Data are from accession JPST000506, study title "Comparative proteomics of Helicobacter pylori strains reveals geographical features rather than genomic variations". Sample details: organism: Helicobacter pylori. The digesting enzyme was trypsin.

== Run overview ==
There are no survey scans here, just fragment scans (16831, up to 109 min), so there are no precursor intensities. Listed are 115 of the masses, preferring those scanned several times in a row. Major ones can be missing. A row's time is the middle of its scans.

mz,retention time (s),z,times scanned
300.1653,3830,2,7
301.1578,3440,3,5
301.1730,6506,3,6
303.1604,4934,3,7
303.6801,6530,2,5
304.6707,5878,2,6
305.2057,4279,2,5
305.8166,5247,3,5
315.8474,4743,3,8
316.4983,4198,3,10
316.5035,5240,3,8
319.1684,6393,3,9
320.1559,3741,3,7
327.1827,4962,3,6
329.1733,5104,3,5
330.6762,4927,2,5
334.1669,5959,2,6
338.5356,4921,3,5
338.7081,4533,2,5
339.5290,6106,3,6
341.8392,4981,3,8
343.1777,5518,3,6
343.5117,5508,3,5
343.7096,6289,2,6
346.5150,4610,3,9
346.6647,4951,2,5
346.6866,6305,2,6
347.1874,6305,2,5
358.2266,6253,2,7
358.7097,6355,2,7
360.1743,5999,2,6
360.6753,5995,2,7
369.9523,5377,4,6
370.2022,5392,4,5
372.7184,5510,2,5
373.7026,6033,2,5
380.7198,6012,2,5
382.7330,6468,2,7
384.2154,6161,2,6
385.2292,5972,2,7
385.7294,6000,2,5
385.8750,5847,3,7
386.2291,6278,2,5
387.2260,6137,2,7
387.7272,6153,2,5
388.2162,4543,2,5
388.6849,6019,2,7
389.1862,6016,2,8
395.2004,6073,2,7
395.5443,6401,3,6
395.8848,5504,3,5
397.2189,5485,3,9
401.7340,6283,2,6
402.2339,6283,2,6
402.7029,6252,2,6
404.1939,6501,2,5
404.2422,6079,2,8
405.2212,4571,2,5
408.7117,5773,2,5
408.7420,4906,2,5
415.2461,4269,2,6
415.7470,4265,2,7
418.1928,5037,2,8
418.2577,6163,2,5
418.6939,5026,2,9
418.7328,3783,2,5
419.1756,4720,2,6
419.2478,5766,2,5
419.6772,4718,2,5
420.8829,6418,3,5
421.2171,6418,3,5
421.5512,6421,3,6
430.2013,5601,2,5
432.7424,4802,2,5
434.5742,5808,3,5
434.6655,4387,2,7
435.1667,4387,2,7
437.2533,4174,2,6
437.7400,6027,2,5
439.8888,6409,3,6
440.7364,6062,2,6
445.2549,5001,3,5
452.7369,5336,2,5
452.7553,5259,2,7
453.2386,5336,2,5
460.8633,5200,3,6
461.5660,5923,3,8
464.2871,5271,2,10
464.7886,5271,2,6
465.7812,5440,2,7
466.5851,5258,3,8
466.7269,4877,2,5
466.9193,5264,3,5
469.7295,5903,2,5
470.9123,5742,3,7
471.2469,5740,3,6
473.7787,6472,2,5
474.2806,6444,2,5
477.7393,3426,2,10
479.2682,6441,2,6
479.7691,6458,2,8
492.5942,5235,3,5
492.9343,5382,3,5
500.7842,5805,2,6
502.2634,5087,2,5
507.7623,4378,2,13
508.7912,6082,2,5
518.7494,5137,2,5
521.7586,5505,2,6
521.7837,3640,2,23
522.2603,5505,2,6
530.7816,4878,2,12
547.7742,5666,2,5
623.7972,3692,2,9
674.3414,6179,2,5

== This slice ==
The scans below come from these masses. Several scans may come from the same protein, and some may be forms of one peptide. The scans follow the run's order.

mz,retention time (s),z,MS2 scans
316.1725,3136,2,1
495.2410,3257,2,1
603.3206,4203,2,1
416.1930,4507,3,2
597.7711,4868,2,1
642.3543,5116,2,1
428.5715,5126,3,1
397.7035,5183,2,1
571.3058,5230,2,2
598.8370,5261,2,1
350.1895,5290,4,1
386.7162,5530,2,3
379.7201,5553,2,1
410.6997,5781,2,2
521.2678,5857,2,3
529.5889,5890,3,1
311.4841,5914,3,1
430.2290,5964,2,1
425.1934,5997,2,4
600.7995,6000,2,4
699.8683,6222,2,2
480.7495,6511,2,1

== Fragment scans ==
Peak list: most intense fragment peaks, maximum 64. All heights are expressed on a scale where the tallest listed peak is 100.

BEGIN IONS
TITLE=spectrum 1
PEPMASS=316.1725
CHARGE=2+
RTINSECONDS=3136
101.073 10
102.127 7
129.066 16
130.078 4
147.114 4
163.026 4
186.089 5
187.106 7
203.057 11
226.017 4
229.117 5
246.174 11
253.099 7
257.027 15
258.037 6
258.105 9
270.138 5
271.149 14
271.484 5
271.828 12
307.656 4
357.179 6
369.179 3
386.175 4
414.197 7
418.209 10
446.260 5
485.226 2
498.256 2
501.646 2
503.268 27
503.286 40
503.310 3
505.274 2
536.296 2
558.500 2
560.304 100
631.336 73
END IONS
Ions assigned:
  147.11 y1
  446.26 y4
  503.29 y5
  560.30 y6
  129.07 b2
  186.09 b3
  386.18 b5
  101.07 a2
  307.66 precursor-NH3²⁺
  357.18 GAEV internal
Peptide: AGGAEVK [fair]

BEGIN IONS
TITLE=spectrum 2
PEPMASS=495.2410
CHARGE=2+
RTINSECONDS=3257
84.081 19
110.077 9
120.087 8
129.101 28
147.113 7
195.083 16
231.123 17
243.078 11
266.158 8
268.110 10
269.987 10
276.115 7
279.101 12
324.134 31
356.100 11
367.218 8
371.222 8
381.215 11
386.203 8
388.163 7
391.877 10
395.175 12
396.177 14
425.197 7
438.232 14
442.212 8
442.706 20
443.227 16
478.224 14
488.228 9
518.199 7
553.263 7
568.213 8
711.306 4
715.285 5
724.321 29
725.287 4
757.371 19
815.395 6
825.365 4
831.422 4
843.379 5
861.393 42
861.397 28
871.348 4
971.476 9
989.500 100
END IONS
Ions assigned:
  147.11 y1
  381.22 y3
  438.23 y4
  553.26 y5
  724.32 y7
  861.39 y8
  266.16 b2
  843.38 b8
  129.10 y1-H2O
  825.37 b8-H2O
  84.08 imm K-NH3
Peptide: KHGNDGSFK [firm]

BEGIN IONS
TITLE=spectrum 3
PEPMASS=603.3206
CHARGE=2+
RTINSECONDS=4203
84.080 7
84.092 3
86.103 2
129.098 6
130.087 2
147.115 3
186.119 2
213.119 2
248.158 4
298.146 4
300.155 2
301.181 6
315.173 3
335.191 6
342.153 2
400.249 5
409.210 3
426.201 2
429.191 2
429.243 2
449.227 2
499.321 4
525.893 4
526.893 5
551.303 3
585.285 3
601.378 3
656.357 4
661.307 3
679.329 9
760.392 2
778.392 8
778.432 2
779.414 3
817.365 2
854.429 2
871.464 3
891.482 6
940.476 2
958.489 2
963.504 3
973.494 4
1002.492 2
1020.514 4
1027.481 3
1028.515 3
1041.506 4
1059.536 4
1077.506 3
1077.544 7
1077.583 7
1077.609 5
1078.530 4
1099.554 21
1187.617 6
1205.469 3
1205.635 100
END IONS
Ions assigned:
  147.12 y1
  248.16 y2
  335.19 y3
  449.23 y4
  679.33 y6
  778.39 y7
  891.48 y8
  1020.51 y9
  1077.54 y10
  656.36 b6
  871.46 b8
  958.49 b9
  1059.54 b10
  130.09 y1-NH3
  661.31 y6-H2O
  760.39 y7-H2O
  1002.49 y9-H2O
  298.15 b3-NH3
  854.43 b8-NH3
  940.48 b9-H2O
  1041.51 b10-H2O
  1205.64 precursor
  300.16 GEI internal
  84.08 imm K-NH3
Peptide: KGEIVETNSTK [firm]

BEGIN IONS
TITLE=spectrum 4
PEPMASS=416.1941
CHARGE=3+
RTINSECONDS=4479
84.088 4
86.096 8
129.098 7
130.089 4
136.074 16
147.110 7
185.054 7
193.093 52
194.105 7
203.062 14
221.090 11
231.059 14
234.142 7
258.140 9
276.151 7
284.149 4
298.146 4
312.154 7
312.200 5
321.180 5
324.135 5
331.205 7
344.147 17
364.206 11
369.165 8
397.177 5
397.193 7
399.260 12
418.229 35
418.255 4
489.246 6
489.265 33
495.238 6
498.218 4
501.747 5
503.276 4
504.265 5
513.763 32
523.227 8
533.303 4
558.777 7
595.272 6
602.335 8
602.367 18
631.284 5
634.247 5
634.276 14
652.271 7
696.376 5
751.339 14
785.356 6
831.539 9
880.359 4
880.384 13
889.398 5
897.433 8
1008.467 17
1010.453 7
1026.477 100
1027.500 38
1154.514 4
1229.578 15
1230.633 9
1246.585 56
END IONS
Ions assigned:
  147.11 y1
  276.15 y2
  504.27 y4
  897.43 y7
  1026.48 y8
  595.27 y9²⁺
  221.09 b2
  130.09 y1-NH3
  258.14 y2-H2O
  1008.47 y8-H2O
  193.09 a2
  136.07 imm Y
Peptide: GYEH(cam)AQEVEK [tentative]

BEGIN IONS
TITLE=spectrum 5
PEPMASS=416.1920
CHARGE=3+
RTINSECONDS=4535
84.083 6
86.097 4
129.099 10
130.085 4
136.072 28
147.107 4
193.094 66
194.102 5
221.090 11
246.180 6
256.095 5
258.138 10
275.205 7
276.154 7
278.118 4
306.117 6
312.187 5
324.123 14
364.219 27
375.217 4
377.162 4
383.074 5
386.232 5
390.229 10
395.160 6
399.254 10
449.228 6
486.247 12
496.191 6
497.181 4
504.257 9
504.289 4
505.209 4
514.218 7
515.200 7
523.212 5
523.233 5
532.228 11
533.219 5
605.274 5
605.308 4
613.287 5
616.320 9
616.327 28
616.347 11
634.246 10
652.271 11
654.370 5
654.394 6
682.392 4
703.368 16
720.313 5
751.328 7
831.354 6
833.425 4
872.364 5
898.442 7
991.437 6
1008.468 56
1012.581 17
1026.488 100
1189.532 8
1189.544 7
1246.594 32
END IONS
Ions assigned:
  276.15 y2
  375.22 y3
  504.26 y4
  703.37 y6
  449.23 y7²⁺
  1026.49 y8
  1189.54 y9
  221.09 b2
  872.36 b7
  130.09 y1-NH3
  486.25 y4-H2O
  1008.47 y8-H2O
  193.09 a2
Peptide: GYEH(cam)AQEVEK [fair] or (cam)-GYEHAQEVEK [speculative]
The peaks do not settle the modification site.

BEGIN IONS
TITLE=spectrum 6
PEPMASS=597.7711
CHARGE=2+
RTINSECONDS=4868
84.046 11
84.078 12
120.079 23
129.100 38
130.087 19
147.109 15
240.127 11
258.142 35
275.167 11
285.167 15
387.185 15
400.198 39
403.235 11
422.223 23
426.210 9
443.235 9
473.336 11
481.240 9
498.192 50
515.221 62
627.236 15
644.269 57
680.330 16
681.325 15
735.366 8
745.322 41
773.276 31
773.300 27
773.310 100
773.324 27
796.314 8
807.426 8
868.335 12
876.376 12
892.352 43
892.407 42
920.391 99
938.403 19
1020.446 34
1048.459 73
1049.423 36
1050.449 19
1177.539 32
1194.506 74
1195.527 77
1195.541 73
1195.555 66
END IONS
Ions assigned:
  275.17 y2
  680.33 y5
  285.17 b2
  400.20 b3
  515.22 b4
  644.27 b5
  773.31 b6
  920.39 b7
  1048.46 b8
  130.09 y1-NH3
  258.14 y2-NH3
  892.35 y7-H2O
  1020.45 y8-H2O
  498.19 b4-NH3
  627.24 b5-NH3
  84.05 imm E-H2O
  120.08 imm F
Peptide: RQDDEEFQK [firm]

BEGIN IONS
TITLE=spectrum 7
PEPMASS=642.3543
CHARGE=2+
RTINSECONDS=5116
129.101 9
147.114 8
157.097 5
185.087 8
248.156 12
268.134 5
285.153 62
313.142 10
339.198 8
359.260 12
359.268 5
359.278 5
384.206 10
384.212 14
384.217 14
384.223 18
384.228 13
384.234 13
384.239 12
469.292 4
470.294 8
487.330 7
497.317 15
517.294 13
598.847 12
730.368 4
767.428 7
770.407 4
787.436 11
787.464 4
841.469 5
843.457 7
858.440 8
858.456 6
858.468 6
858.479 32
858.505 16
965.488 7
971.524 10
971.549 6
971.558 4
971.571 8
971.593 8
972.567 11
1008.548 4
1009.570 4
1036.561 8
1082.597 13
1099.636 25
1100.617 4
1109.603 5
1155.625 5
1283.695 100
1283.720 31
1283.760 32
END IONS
Ions assigned:
  147.11 y1
  248.16 y2
  517.29 y5
  787.44 y7
  858.48 y8
  971.56 y9
  1099.64 y10
  598.85 y11²⁺
  767.43 b7
  384.21 b7²⁺
  1036.56 b10
  129.10 y1-H2O
  770.41 y7-NH3
  841.47 y8-NH3
  1082.60 y10-NH3
  157.10 a2
  285.15 a3
Peptide: SPQLANRPTATK [firm]

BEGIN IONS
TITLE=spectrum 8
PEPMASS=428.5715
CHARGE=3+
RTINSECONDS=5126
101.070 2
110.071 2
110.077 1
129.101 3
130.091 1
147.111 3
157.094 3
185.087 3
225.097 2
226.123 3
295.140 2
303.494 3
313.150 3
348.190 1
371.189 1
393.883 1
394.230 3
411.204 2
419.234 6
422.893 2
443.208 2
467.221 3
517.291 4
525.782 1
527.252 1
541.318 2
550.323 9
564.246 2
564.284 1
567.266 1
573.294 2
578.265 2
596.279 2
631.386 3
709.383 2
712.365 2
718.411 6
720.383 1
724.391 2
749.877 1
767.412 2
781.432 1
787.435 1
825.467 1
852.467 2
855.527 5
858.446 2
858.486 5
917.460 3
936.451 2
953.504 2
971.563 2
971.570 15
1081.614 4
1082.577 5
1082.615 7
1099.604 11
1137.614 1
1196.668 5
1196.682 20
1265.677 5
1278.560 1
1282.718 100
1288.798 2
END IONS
Same neutral mass as scan 7, at another charge and at about the same time. Recurring here: that scan's b7, y1, y5, y7, y8 and y9.
Ions assigned:
  147.11 y1
  517.29 y5
  787.44 y7
  394.23 y7²⁺
  858.49 y8
  971.56 y9
  1099.60 y10
  550.32 y10²⁺
  1196.67 y11
  313.15 b3
  767.41 b7
  1137.61 b11
  129.10 y1-H2O
  1081.61 y10-H2O
  1082.58 y10-NH3
  541.32 y10-H2O²⁺
  295.14 b3-H2O
  422.89 precursor-NH3³⁺
  371.19 PTAT internal
  101.07 imm Q
Peptide: SPQLANRPTATK [firm]

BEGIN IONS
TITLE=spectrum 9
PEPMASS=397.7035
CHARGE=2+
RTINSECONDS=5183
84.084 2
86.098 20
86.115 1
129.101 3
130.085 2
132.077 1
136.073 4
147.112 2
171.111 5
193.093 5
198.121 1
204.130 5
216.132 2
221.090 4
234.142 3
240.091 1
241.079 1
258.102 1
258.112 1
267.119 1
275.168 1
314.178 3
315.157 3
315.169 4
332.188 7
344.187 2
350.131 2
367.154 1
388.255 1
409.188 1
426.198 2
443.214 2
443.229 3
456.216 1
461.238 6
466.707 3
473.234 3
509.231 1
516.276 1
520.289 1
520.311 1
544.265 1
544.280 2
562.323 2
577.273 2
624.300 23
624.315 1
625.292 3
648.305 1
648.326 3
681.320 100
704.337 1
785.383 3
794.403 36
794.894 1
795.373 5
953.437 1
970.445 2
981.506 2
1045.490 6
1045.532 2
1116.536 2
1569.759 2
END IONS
Ions assigned:
  147.11 y1
  332.19 y3
  461.24 y4
  624.30 y5
  681.32 y6
  171.11 b2
  648.31 b6
  129.10 y1-H2O
  130.09 y1-NH3
  315.17 y3-NH3
  443.23 y4-H2O
  794.40 precursor
  221.09 GY internal
  86.10 imm L/I
  136.07 imm Y
Peptide: IGYEQGK [firm]

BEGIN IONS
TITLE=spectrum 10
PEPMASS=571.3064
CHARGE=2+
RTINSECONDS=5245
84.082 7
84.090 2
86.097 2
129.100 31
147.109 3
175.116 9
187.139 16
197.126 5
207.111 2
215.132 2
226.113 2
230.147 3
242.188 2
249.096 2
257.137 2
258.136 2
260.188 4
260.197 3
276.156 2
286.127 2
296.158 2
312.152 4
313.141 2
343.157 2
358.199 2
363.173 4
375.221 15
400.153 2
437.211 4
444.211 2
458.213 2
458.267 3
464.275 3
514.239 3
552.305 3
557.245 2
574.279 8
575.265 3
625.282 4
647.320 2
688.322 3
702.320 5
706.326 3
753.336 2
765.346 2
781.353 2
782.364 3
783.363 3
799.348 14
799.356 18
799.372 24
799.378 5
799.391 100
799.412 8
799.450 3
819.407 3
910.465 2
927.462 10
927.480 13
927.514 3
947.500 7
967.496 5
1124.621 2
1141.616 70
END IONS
Ions assigned:
  175.12 y1
  437.21 y3
  574.28 y4
  702.32 y5
  799.38 y6
  927.48 y7
  967.50 b8
  557.25 y4-NH3
  343.16 y5-NH3²⁺
  781.35 y6-H2O
  782.36 y6-NH3
  910.47 y7-NH3
  197.13 b2-H2O
  276.16 b5-NH3²⁺
  187.14 a2
  86.10 imm L/I
  783.36 y6-NH3 M+1
Peptide: TLKPQHFDR [good]

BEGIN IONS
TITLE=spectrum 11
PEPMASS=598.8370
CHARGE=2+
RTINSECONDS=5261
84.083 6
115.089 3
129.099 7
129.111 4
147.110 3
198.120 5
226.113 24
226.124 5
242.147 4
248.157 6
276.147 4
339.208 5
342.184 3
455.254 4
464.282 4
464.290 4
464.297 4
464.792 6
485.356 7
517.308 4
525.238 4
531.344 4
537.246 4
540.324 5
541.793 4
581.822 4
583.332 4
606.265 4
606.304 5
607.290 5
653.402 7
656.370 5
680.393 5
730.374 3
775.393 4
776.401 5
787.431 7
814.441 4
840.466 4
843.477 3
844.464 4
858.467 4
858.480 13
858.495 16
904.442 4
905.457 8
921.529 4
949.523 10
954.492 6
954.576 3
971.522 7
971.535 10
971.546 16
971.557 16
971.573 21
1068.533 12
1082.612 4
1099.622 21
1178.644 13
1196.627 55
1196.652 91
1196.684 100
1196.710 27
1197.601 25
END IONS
Relative to scan 8, the neutral mass is about 87.03 Da lighter. Recurring here: scan 8's y7, y8, y9 and y10. Shifted by that mass: that scan's b7 to 680.39 (b6 here).
Ions assigned:
  248.16 y2
  787.43 y7
  858.48 y8
  971.56 y9
  1099.62 y10
  339.21 b3
  680.39 b6
  949.52 b9
  656.37 y6-NH3
  840.47 y8-H2O
  1082.61 y10-NH3
  541.79 y10-NH3²⁺
  198.12 a2
  921.53 a9
Peptide: PQLANRPTATK [firm]

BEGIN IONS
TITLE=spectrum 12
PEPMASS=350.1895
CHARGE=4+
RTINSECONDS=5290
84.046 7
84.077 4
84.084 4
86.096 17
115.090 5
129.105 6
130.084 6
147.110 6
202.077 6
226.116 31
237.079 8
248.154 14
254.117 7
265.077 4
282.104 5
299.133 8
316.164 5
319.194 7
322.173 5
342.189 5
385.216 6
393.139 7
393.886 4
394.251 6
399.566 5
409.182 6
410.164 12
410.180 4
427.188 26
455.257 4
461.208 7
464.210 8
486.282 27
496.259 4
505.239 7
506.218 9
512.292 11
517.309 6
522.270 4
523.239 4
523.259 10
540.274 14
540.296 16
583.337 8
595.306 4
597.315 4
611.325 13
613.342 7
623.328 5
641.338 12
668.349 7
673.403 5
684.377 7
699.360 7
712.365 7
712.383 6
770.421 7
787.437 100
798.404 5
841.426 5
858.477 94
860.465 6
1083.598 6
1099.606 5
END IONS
Compared with scan 7, the neutral mass is about 114.03 Da heavier. Shared peaks include scan 7's y1, y2, y7 and y8.
Ions assigned:
  147.11 y1
  248.15 y2
  319.19 y3
  673.40 y6
  787.44 y7
  858.48 y8
  486.28 y9²⁺
  1099.61 y10
  399.57 y11³⁺
  202.08 b2
  299.13 b3
  427.19 b4
  540.27 b5
  611.33 b6
  130.08 y1-NH3
  770.42 y7-NH3
  385.22 y7-H2O²⁺
  282.10 b3-NH3
  409.18 b4-H2O
  410.16 b4-NH3
  522.27 b5-H2O
  523.26 b5-NH3
  226.12 PQ internal
  86.10 imm L/I
Peptide: NSPQLANRPTATK [firm]

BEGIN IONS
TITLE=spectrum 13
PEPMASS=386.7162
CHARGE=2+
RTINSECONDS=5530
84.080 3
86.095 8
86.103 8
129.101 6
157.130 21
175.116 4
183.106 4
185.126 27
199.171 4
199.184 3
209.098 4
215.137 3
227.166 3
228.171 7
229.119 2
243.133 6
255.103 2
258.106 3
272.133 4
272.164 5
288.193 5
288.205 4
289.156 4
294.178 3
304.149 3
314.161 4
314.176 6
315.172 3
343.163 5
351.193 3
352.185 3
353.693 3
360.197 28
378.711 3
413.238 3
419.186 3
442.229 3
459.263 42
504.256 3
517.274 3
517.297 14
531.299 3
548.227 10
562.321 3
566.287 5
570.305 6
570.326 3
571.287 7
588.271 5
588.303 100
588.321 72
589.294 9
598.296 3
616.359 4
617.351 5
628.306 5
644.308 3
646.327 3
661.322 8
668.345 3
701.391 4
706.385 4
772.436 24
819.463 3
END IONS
Ions assigned:
  175.12 y1
  289.16 y2
  360.20 y3
  459.26 y4
  588.30 y5
  701.39 y6
  351.19 y6²⁺
  185.13 b2
  314.18 b3
  413.24 b4
  272.13 y2-NH3
  343.16 y3-NH3
  442.23 y4-NH3
  570.31 y5-H2O
  571.29 y5-NH3
  157.13 a2
  215.14 LE-CO internal
  243.13 LE internal
  86.10 imm L/I
Peptide: ALEVANR [firm]

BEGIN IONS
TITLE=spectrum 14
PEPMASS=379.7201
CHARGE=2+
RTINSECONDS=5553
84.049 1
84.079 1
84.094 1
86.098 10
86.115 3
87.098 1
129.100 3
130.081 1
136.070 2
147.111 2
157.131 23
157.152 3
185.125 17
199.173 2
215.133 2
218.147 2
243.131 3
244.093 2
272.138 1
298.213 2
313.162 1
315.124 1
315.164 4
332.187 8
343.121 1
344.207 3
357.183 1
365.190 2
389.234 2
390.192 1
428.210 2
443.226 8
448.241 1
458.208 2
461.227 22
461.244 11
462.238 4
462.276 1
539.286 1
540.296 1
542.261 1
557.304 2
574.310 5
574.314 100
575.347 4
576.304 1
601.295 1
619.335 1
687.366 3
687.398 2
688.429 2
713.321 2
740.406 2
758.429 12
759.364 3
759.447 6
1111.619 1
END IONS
Ions assigned:
  147.11 y1
  218.15 y2
  332.19 y3
  461.24 y4
  574.31 y5
  687.40 y6
  344.21 y6²⁺
  185.13 b2
  298.21 b3
  129.10 y1-H2O
  315.16 y3-NH3
  443.23 y4-H2O
  557.30 y5-NH3
  157.13 a2
  758.43 precursor
  243.13 IE internal
  315.12 ENA internal
  428.21 IENA internal
  84.08 imm K-NH3
  86.10 imm L/I
Peptide: ALIENAK [firm]

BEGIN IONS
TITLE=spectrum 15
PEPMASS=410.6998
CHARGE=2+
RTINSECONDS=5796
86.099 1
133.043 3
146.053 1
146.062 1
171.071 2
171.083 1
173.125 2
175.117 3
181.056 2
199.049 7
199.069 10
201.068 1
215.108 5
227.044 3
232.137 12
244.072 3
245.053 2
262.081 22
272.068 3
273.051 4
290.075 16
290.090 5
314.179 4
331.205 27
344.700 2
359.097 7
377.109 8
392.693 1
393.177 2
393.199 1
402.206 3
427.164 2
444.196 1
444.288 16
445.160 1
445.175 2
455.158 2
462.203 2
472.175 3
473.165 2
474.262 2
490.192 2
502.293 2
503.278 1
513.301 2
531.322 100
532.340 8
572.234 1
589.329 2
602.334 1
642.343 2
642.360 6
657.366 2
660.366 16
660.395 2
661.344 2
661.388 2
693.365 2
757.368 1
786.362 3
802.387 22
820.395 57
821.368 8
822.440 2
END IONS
Ions assigned:
  175.12 y1
  232.14 y2
  331.21 y3
  444.29 y4
  531.32 y5
  660.37 y6
  290.08 b2
  377.11 b3
  490.19 b4
  314.18 y3-NH3
  272.07 b2-H2O
  359.10 b3-H2O
  133.04 a1
  262.08 a2
  820.40 precursor
Peptide: C(cam)ESIVGR [firm]

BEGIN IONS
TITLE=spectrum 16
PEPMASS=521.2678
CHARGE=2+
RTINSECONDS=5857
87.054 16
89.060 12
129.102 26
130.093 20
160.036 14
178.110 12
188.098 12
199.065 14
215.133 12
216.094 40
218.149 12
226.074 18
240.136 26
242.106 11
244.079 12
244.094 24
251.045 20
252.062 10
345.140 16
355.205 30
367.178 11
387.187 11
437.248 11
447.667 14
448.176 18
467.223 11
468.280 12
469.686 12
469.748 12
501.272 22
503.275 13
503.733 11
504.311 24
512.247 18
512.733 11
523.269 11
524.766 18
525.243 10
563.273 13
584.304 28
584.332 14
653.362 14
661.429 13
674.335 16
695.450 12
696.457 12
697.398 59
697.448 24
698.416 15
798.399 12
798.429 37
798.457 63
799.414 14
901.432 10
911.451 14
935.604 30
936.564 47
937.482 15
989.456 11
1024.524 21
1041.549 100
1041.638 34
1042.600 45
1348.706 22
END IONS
Ions assigned:
  218.15 y2
  355.21 y3
  584.30 y5
  697.40 y6
  798.46 y7
  244.09 b2
  345.14 b3
  129.10 y1-H2O
  87.05 a1
  216.09 a2
Peptide: NETLTQHAK [firm]

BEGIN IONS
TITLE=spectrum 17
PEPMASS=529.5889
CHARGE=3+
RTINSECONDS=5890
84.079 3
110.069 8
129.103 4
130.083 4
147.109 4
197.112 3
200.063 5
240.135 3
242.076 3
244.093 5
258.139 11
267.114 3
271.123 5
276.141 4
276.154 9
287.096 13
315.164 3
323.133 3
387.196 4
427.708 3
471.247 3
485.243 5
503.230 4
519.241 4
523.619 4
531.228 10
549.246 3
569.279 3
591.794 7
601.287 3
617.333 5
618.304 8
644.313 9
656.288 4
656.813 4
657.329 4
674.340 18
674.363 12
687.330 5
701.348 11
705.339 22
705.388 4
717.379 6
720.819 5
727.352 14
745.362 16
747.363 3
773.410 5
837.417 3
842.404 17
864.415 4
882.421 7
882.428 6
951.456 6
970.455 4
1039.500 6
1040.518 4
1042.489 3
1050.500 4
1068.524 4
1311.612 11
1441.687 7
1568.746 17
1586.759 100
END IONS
Ions assigned:
  276.15 y2
  519.24 y4
  618.30 y5
  705.34 y6
  842.40 y7
  531.23 b4
  644.31 b5
  745.36 b6
  882.43 b7
  1068.52 b9
  591.79 b10²⁺
  1311.61 b11
  720.82 b12²⁺
  129.10 y1-H2O
  601.29 y5-NH3
  687.33 y6-H2O
  1039.50 y9-NH3
  271.12 b2-NH3
  727.35 b6-H2O
  864.42 b7-H2O
  951.46 b8-H2O
  1050.50 b9-H2O
  1586.76 precursor
  84.08 imm K-NH3
  110.07 imm H
Peptide: MRNELTHSVNEEK [firm]

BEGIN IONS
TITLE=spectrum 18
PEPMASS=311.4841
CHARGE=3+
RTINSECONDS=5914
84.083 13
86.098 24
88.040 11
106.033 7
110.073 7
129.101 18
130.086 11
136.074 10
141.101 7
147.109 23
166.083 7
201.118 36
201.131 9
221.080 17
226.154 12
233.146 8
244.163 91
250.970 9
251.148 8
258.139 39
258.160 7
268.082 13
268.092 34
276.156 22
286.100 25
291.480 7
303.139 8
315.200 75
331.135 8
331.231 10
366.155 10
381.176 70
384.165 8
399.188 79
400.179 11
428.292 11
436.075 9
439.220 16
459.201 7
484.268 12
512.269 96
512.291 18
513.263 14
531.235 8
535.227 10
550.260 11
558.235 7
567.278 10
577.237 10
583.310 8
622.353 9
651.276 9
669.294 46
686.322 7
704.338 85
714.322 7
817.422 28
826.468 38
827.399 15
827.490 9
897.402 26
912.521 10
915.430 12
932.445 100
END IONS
Ions assigned:
  276.16 y2
  439.22 y3
  567.28 y4
  704.34 y5
  817.42 y6
  129.10 y1-H2O
  130.09 y1-NH3
  686.32 y5-H2O
  88.04 a1
  932.45 precursor
  86.10 imm L/I
  110.07 imm H
  136.07 imm Y
Peptide: DLHQYEK [firm]

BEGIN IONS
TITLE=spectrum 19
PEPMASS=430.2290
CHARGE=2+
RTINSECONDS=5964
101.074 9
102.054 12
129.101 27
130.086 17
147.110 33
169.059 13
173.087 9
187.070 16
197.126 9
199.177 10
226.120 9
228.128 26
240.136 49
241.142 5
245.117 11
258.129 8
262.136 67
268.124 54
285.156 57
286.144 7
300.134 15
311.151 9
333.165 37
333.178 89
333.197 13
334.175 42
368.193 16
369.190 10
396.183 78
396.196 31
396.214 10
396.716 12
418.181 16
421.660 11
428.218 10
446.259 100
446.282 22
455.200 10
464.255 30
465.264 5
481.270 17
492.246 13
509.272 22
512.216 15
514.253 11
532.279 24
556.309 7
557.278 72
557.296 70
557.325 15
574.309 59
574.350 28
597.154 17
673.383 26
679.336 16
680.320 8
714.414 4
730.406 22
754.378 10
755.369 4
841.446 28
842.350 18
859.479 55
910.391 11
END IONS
Ions assigned:
  147.11 y1
  262.14 y2
  333.18 y3
  446.26 y4
  574.31 y5
  673.38 y6
  730.41 y7
  187.07 b2
  286.14 b3
  129.10 y1-H2O
  130.09 y1-NH3
  245.12 y2-NH3
  556.31 y5-H2O
  557.30 y5-NH3
  169.06 b2-H2O
  268.12 b3-H2O
  396.18 b4-H2O
  509.27 b5-H2O
  102.05 a1
  285.16 GVQ internal
Peptide: EGVQIADK [firm]

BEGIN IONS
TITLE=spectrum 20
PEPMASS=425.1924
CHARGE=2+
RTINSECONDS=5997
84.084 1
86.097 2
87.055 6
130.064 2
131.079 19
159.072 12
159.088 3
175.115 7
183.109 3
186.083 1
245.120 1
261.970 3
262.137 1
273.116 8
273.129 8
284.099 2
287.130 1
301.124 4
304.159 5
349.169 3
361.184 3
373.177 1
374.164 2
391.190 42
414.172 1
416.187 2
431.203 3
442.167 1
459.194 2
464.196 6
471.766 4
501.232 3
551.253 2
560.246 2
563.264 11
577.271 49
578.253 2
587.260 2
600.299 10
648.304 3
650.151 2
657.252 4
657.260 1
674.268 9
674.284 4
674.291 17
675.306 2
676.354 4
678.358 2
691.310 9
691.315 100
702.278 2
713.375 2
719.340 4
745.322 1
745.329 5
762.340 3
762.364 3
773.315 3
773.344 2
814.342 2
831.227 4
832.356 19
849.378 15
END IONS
Ions assigned:
  175.12 y1
  304.16 y2
  391.19 y3
  577.27 y4
  691.32 y5
  762.36 y6
  159.07 b2
  273.12 b3
  459.19 b4
  287.13 y2-NH3
  373.18 y3-H2O
  374.16 y3-NH3
  560.25 y4-NH3
  674.29 y5-NH3
  745.33 y6-NH3
  442.17 b4-NH3
  657.26 b6-H2O
  131.08 a2
  245.12 a3
  431.20 a4
  416.19 precursor-H2O²⁺
  849.38 precursor
  301.12 NW internal
  87.06 imm N
  159.09 imm W
Peptide: SANWSER [firm]

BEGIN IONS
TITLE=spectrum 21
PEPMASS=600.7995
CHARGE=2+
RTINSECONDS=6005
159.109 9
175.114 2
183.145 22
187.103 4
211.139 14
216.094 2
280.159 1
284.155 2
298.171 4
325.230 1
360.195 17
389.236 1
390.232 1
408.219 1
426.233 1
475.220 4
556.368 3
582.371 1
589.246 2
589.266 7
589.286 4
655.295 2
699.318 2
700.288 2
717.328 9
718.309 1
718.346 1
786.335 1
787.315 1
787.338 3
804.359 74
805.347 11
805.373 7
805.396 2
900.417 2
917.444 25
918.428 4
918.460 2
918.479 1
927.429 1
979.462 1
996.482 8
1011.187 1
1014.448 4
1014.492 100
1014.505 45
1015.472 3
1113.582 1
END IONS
Ions assigned:
  360.20 y3
  475.22 y4
  589.27 y5
  717.33 y6
  804.36 y7
  917.44 y8
  1014.49 y9
  1113.58 y10
  284.16 b3
  699.32 y6-H2O
  700.29 y6-NH3
  786.34 y7-H2O
  787.34 y7-NH3
  900.42 y8-NH3
  996.48 y9-H2O
  426.23 PLSQ internal
Peptide: SVPLSQNDGQR [firm]

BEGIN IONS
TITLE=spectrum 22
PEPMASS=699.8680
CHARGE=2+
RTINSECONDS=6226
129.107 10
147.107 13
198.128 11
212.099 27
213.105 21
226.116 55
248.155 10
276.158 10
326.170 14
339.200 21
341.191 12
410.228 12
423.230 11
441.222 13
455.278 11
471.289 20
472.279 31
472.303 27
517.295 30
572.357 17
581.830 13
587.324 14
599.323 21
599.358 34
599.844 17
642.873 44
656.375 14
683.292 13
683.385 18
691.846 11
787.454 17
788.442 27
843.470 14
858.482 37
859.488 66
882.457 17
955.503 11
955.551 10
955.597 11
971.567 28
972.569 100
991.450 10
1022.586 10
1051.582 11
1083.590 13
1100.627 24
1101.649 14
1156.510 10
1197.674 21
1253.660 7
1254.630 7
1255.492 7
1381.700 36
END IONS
Relative to scan 7, this peptide measures about 115.03 Da heavier. Recurring here: scan 7's y5, y7, y8 and y9. Shifted by that mass: scan 7's b7 to 882.46 (b8 here).
Ions assigned:
  517.30 y5
  787.45 y7
  858.48 y8
  971.57 y9
  1100.63 y10
  1197.67 y11
  599.32 y11²⁺
  882.46 b8
  656.38 y6-NH3
  1083.59 y10-NH3
  455.28 LANR internal
Peptide: NSPQ(deam)LANRPTATK [good]

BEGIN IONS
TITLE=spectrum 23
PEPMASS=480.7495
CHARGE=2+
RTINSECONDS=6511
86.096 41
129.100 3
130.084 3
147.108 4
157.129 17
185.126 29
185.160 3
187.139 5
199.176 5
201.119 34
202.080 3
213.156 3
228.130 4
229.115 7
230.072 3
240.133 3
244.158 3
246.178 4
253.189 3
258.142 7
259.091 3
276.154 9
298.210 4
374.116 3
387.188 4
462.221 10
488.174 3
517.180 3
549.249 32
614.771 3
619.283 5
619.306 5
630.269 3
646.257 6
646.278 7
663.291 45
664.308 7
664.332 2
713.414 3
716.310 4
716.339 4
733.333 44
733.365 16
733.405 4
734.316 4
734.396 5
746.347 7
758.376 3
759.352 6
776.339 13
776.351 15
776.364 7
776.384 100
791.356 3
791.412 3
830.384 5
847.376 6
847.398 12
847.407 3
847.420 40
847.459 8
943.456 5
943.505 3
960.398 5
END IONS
Ions assigned:
  276.15 y2
  462.22 y4
  549.25 y5
  663.29 y6
  776.38 y7
  847.42 y8
  185.13 b2
  298.21 b3
  129.10 y1-H2O
  130.08 y1-NH3
  258.14 y2-H2O
  387.19 y3-H2O
  646.28 y6-NH3
  758.38 y7-H2O
  759.35 y7-NH3
  830.38 y8-NH3
  202.08 NS internal
  259.09 EE internal
  86.10 imm L/I
Peptide: LALNSGEEK [firm]

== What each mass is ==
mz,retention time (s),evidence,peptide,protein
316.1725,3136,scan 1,AGGAEVK (uncertain),"alpB, if the peptide is right"
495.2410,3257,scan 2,KHGNDGSFK,thrB
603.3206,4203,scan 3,KGEIVETNSTK,ABC transporter ATP-binding protein (A0AAE7PI68)
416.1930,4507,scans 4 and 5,GYEH(cam)AQEVEK (uncertain),"Flavodoxin family protein (A0A2A6VXM2), if the peptide is right"
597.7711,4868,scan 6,RQDDEEFQK,site-specific DNA-methyltransferase (adenine-specific) (A0A4Y4XJN9)
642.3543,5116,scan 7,SPQLANRPTATK,alpB
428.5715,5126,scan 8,SPQLANRPTATK,alpB
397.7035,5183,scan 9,IGYEQGK,NADH-quinone oxidoreductase (A0A518YDR1)
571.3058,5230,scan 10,TLKPQHFDR,tpiA
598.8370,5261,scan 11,PQLANRPTATK,alpB
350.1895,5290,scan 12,NSPQLANRPTATK,alpB
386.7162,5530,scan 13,ALEVANR,Ni/Fe hydrogenase (A0A1Q9J9Y9)
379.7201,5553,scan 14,ALIENAK,fliH
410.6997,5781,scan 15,C(cam)ESIVGR,lysS
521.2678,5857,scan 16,NETLTQHAK,Flavodoxin family protein (A0A2A6VXM2)
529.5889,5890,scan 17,MRNELTHSVNEEK,fliH
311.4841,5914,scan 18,DLHQYEK,a variant or close relative of hemN
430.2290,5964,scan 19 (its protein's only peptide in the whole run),EGVQIADK,Apolipoprotein N-acyltransferase (A0AAE7DUR1) (rests on one peptide)
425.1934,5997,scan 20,SANWSER,NADH-quinone oxidoreductase (A0A518YDR1)
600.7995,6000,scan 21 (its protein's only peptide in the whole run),SVPLSQNDGQR,a variant or close relative of ureF (rests on one peptide)
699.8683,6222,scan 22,NSPQ(deam)LANRPTATK,alpB
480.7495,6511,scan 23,LALNSGEEK,ABC transporter ATP-binding protein (A0AAE7PI68)

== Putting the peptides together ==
- Scans 3 and 23: 2 peptides of ABC transporter ATP-binding protein (HG562_01510, A0AAE7PI68). These scans cover residues 221-231 and 321-329 of its 516 residues.
- Scans 7, 8, 11, 12 and 22: 3 peptides of Hop family adhesin AlpB (alpB, A0AAE7DVB1). These scans cover residues 462-474 of its 539 residues. Scan 1 may belong here too.
- Scans 9 and 20: 2 peptides of NADH-quinone oxidoreductase (CV728_01035, A0A518YDR1). These scans cover residues 140-146 and 226-232 of its 266 residues.
- Scans 14 and 17: 2 peptides of Flagellar assembly protein FliH (fliH, A0A377RMV7). These scans cover residues 90-96 and 111-123 of its 257 residues.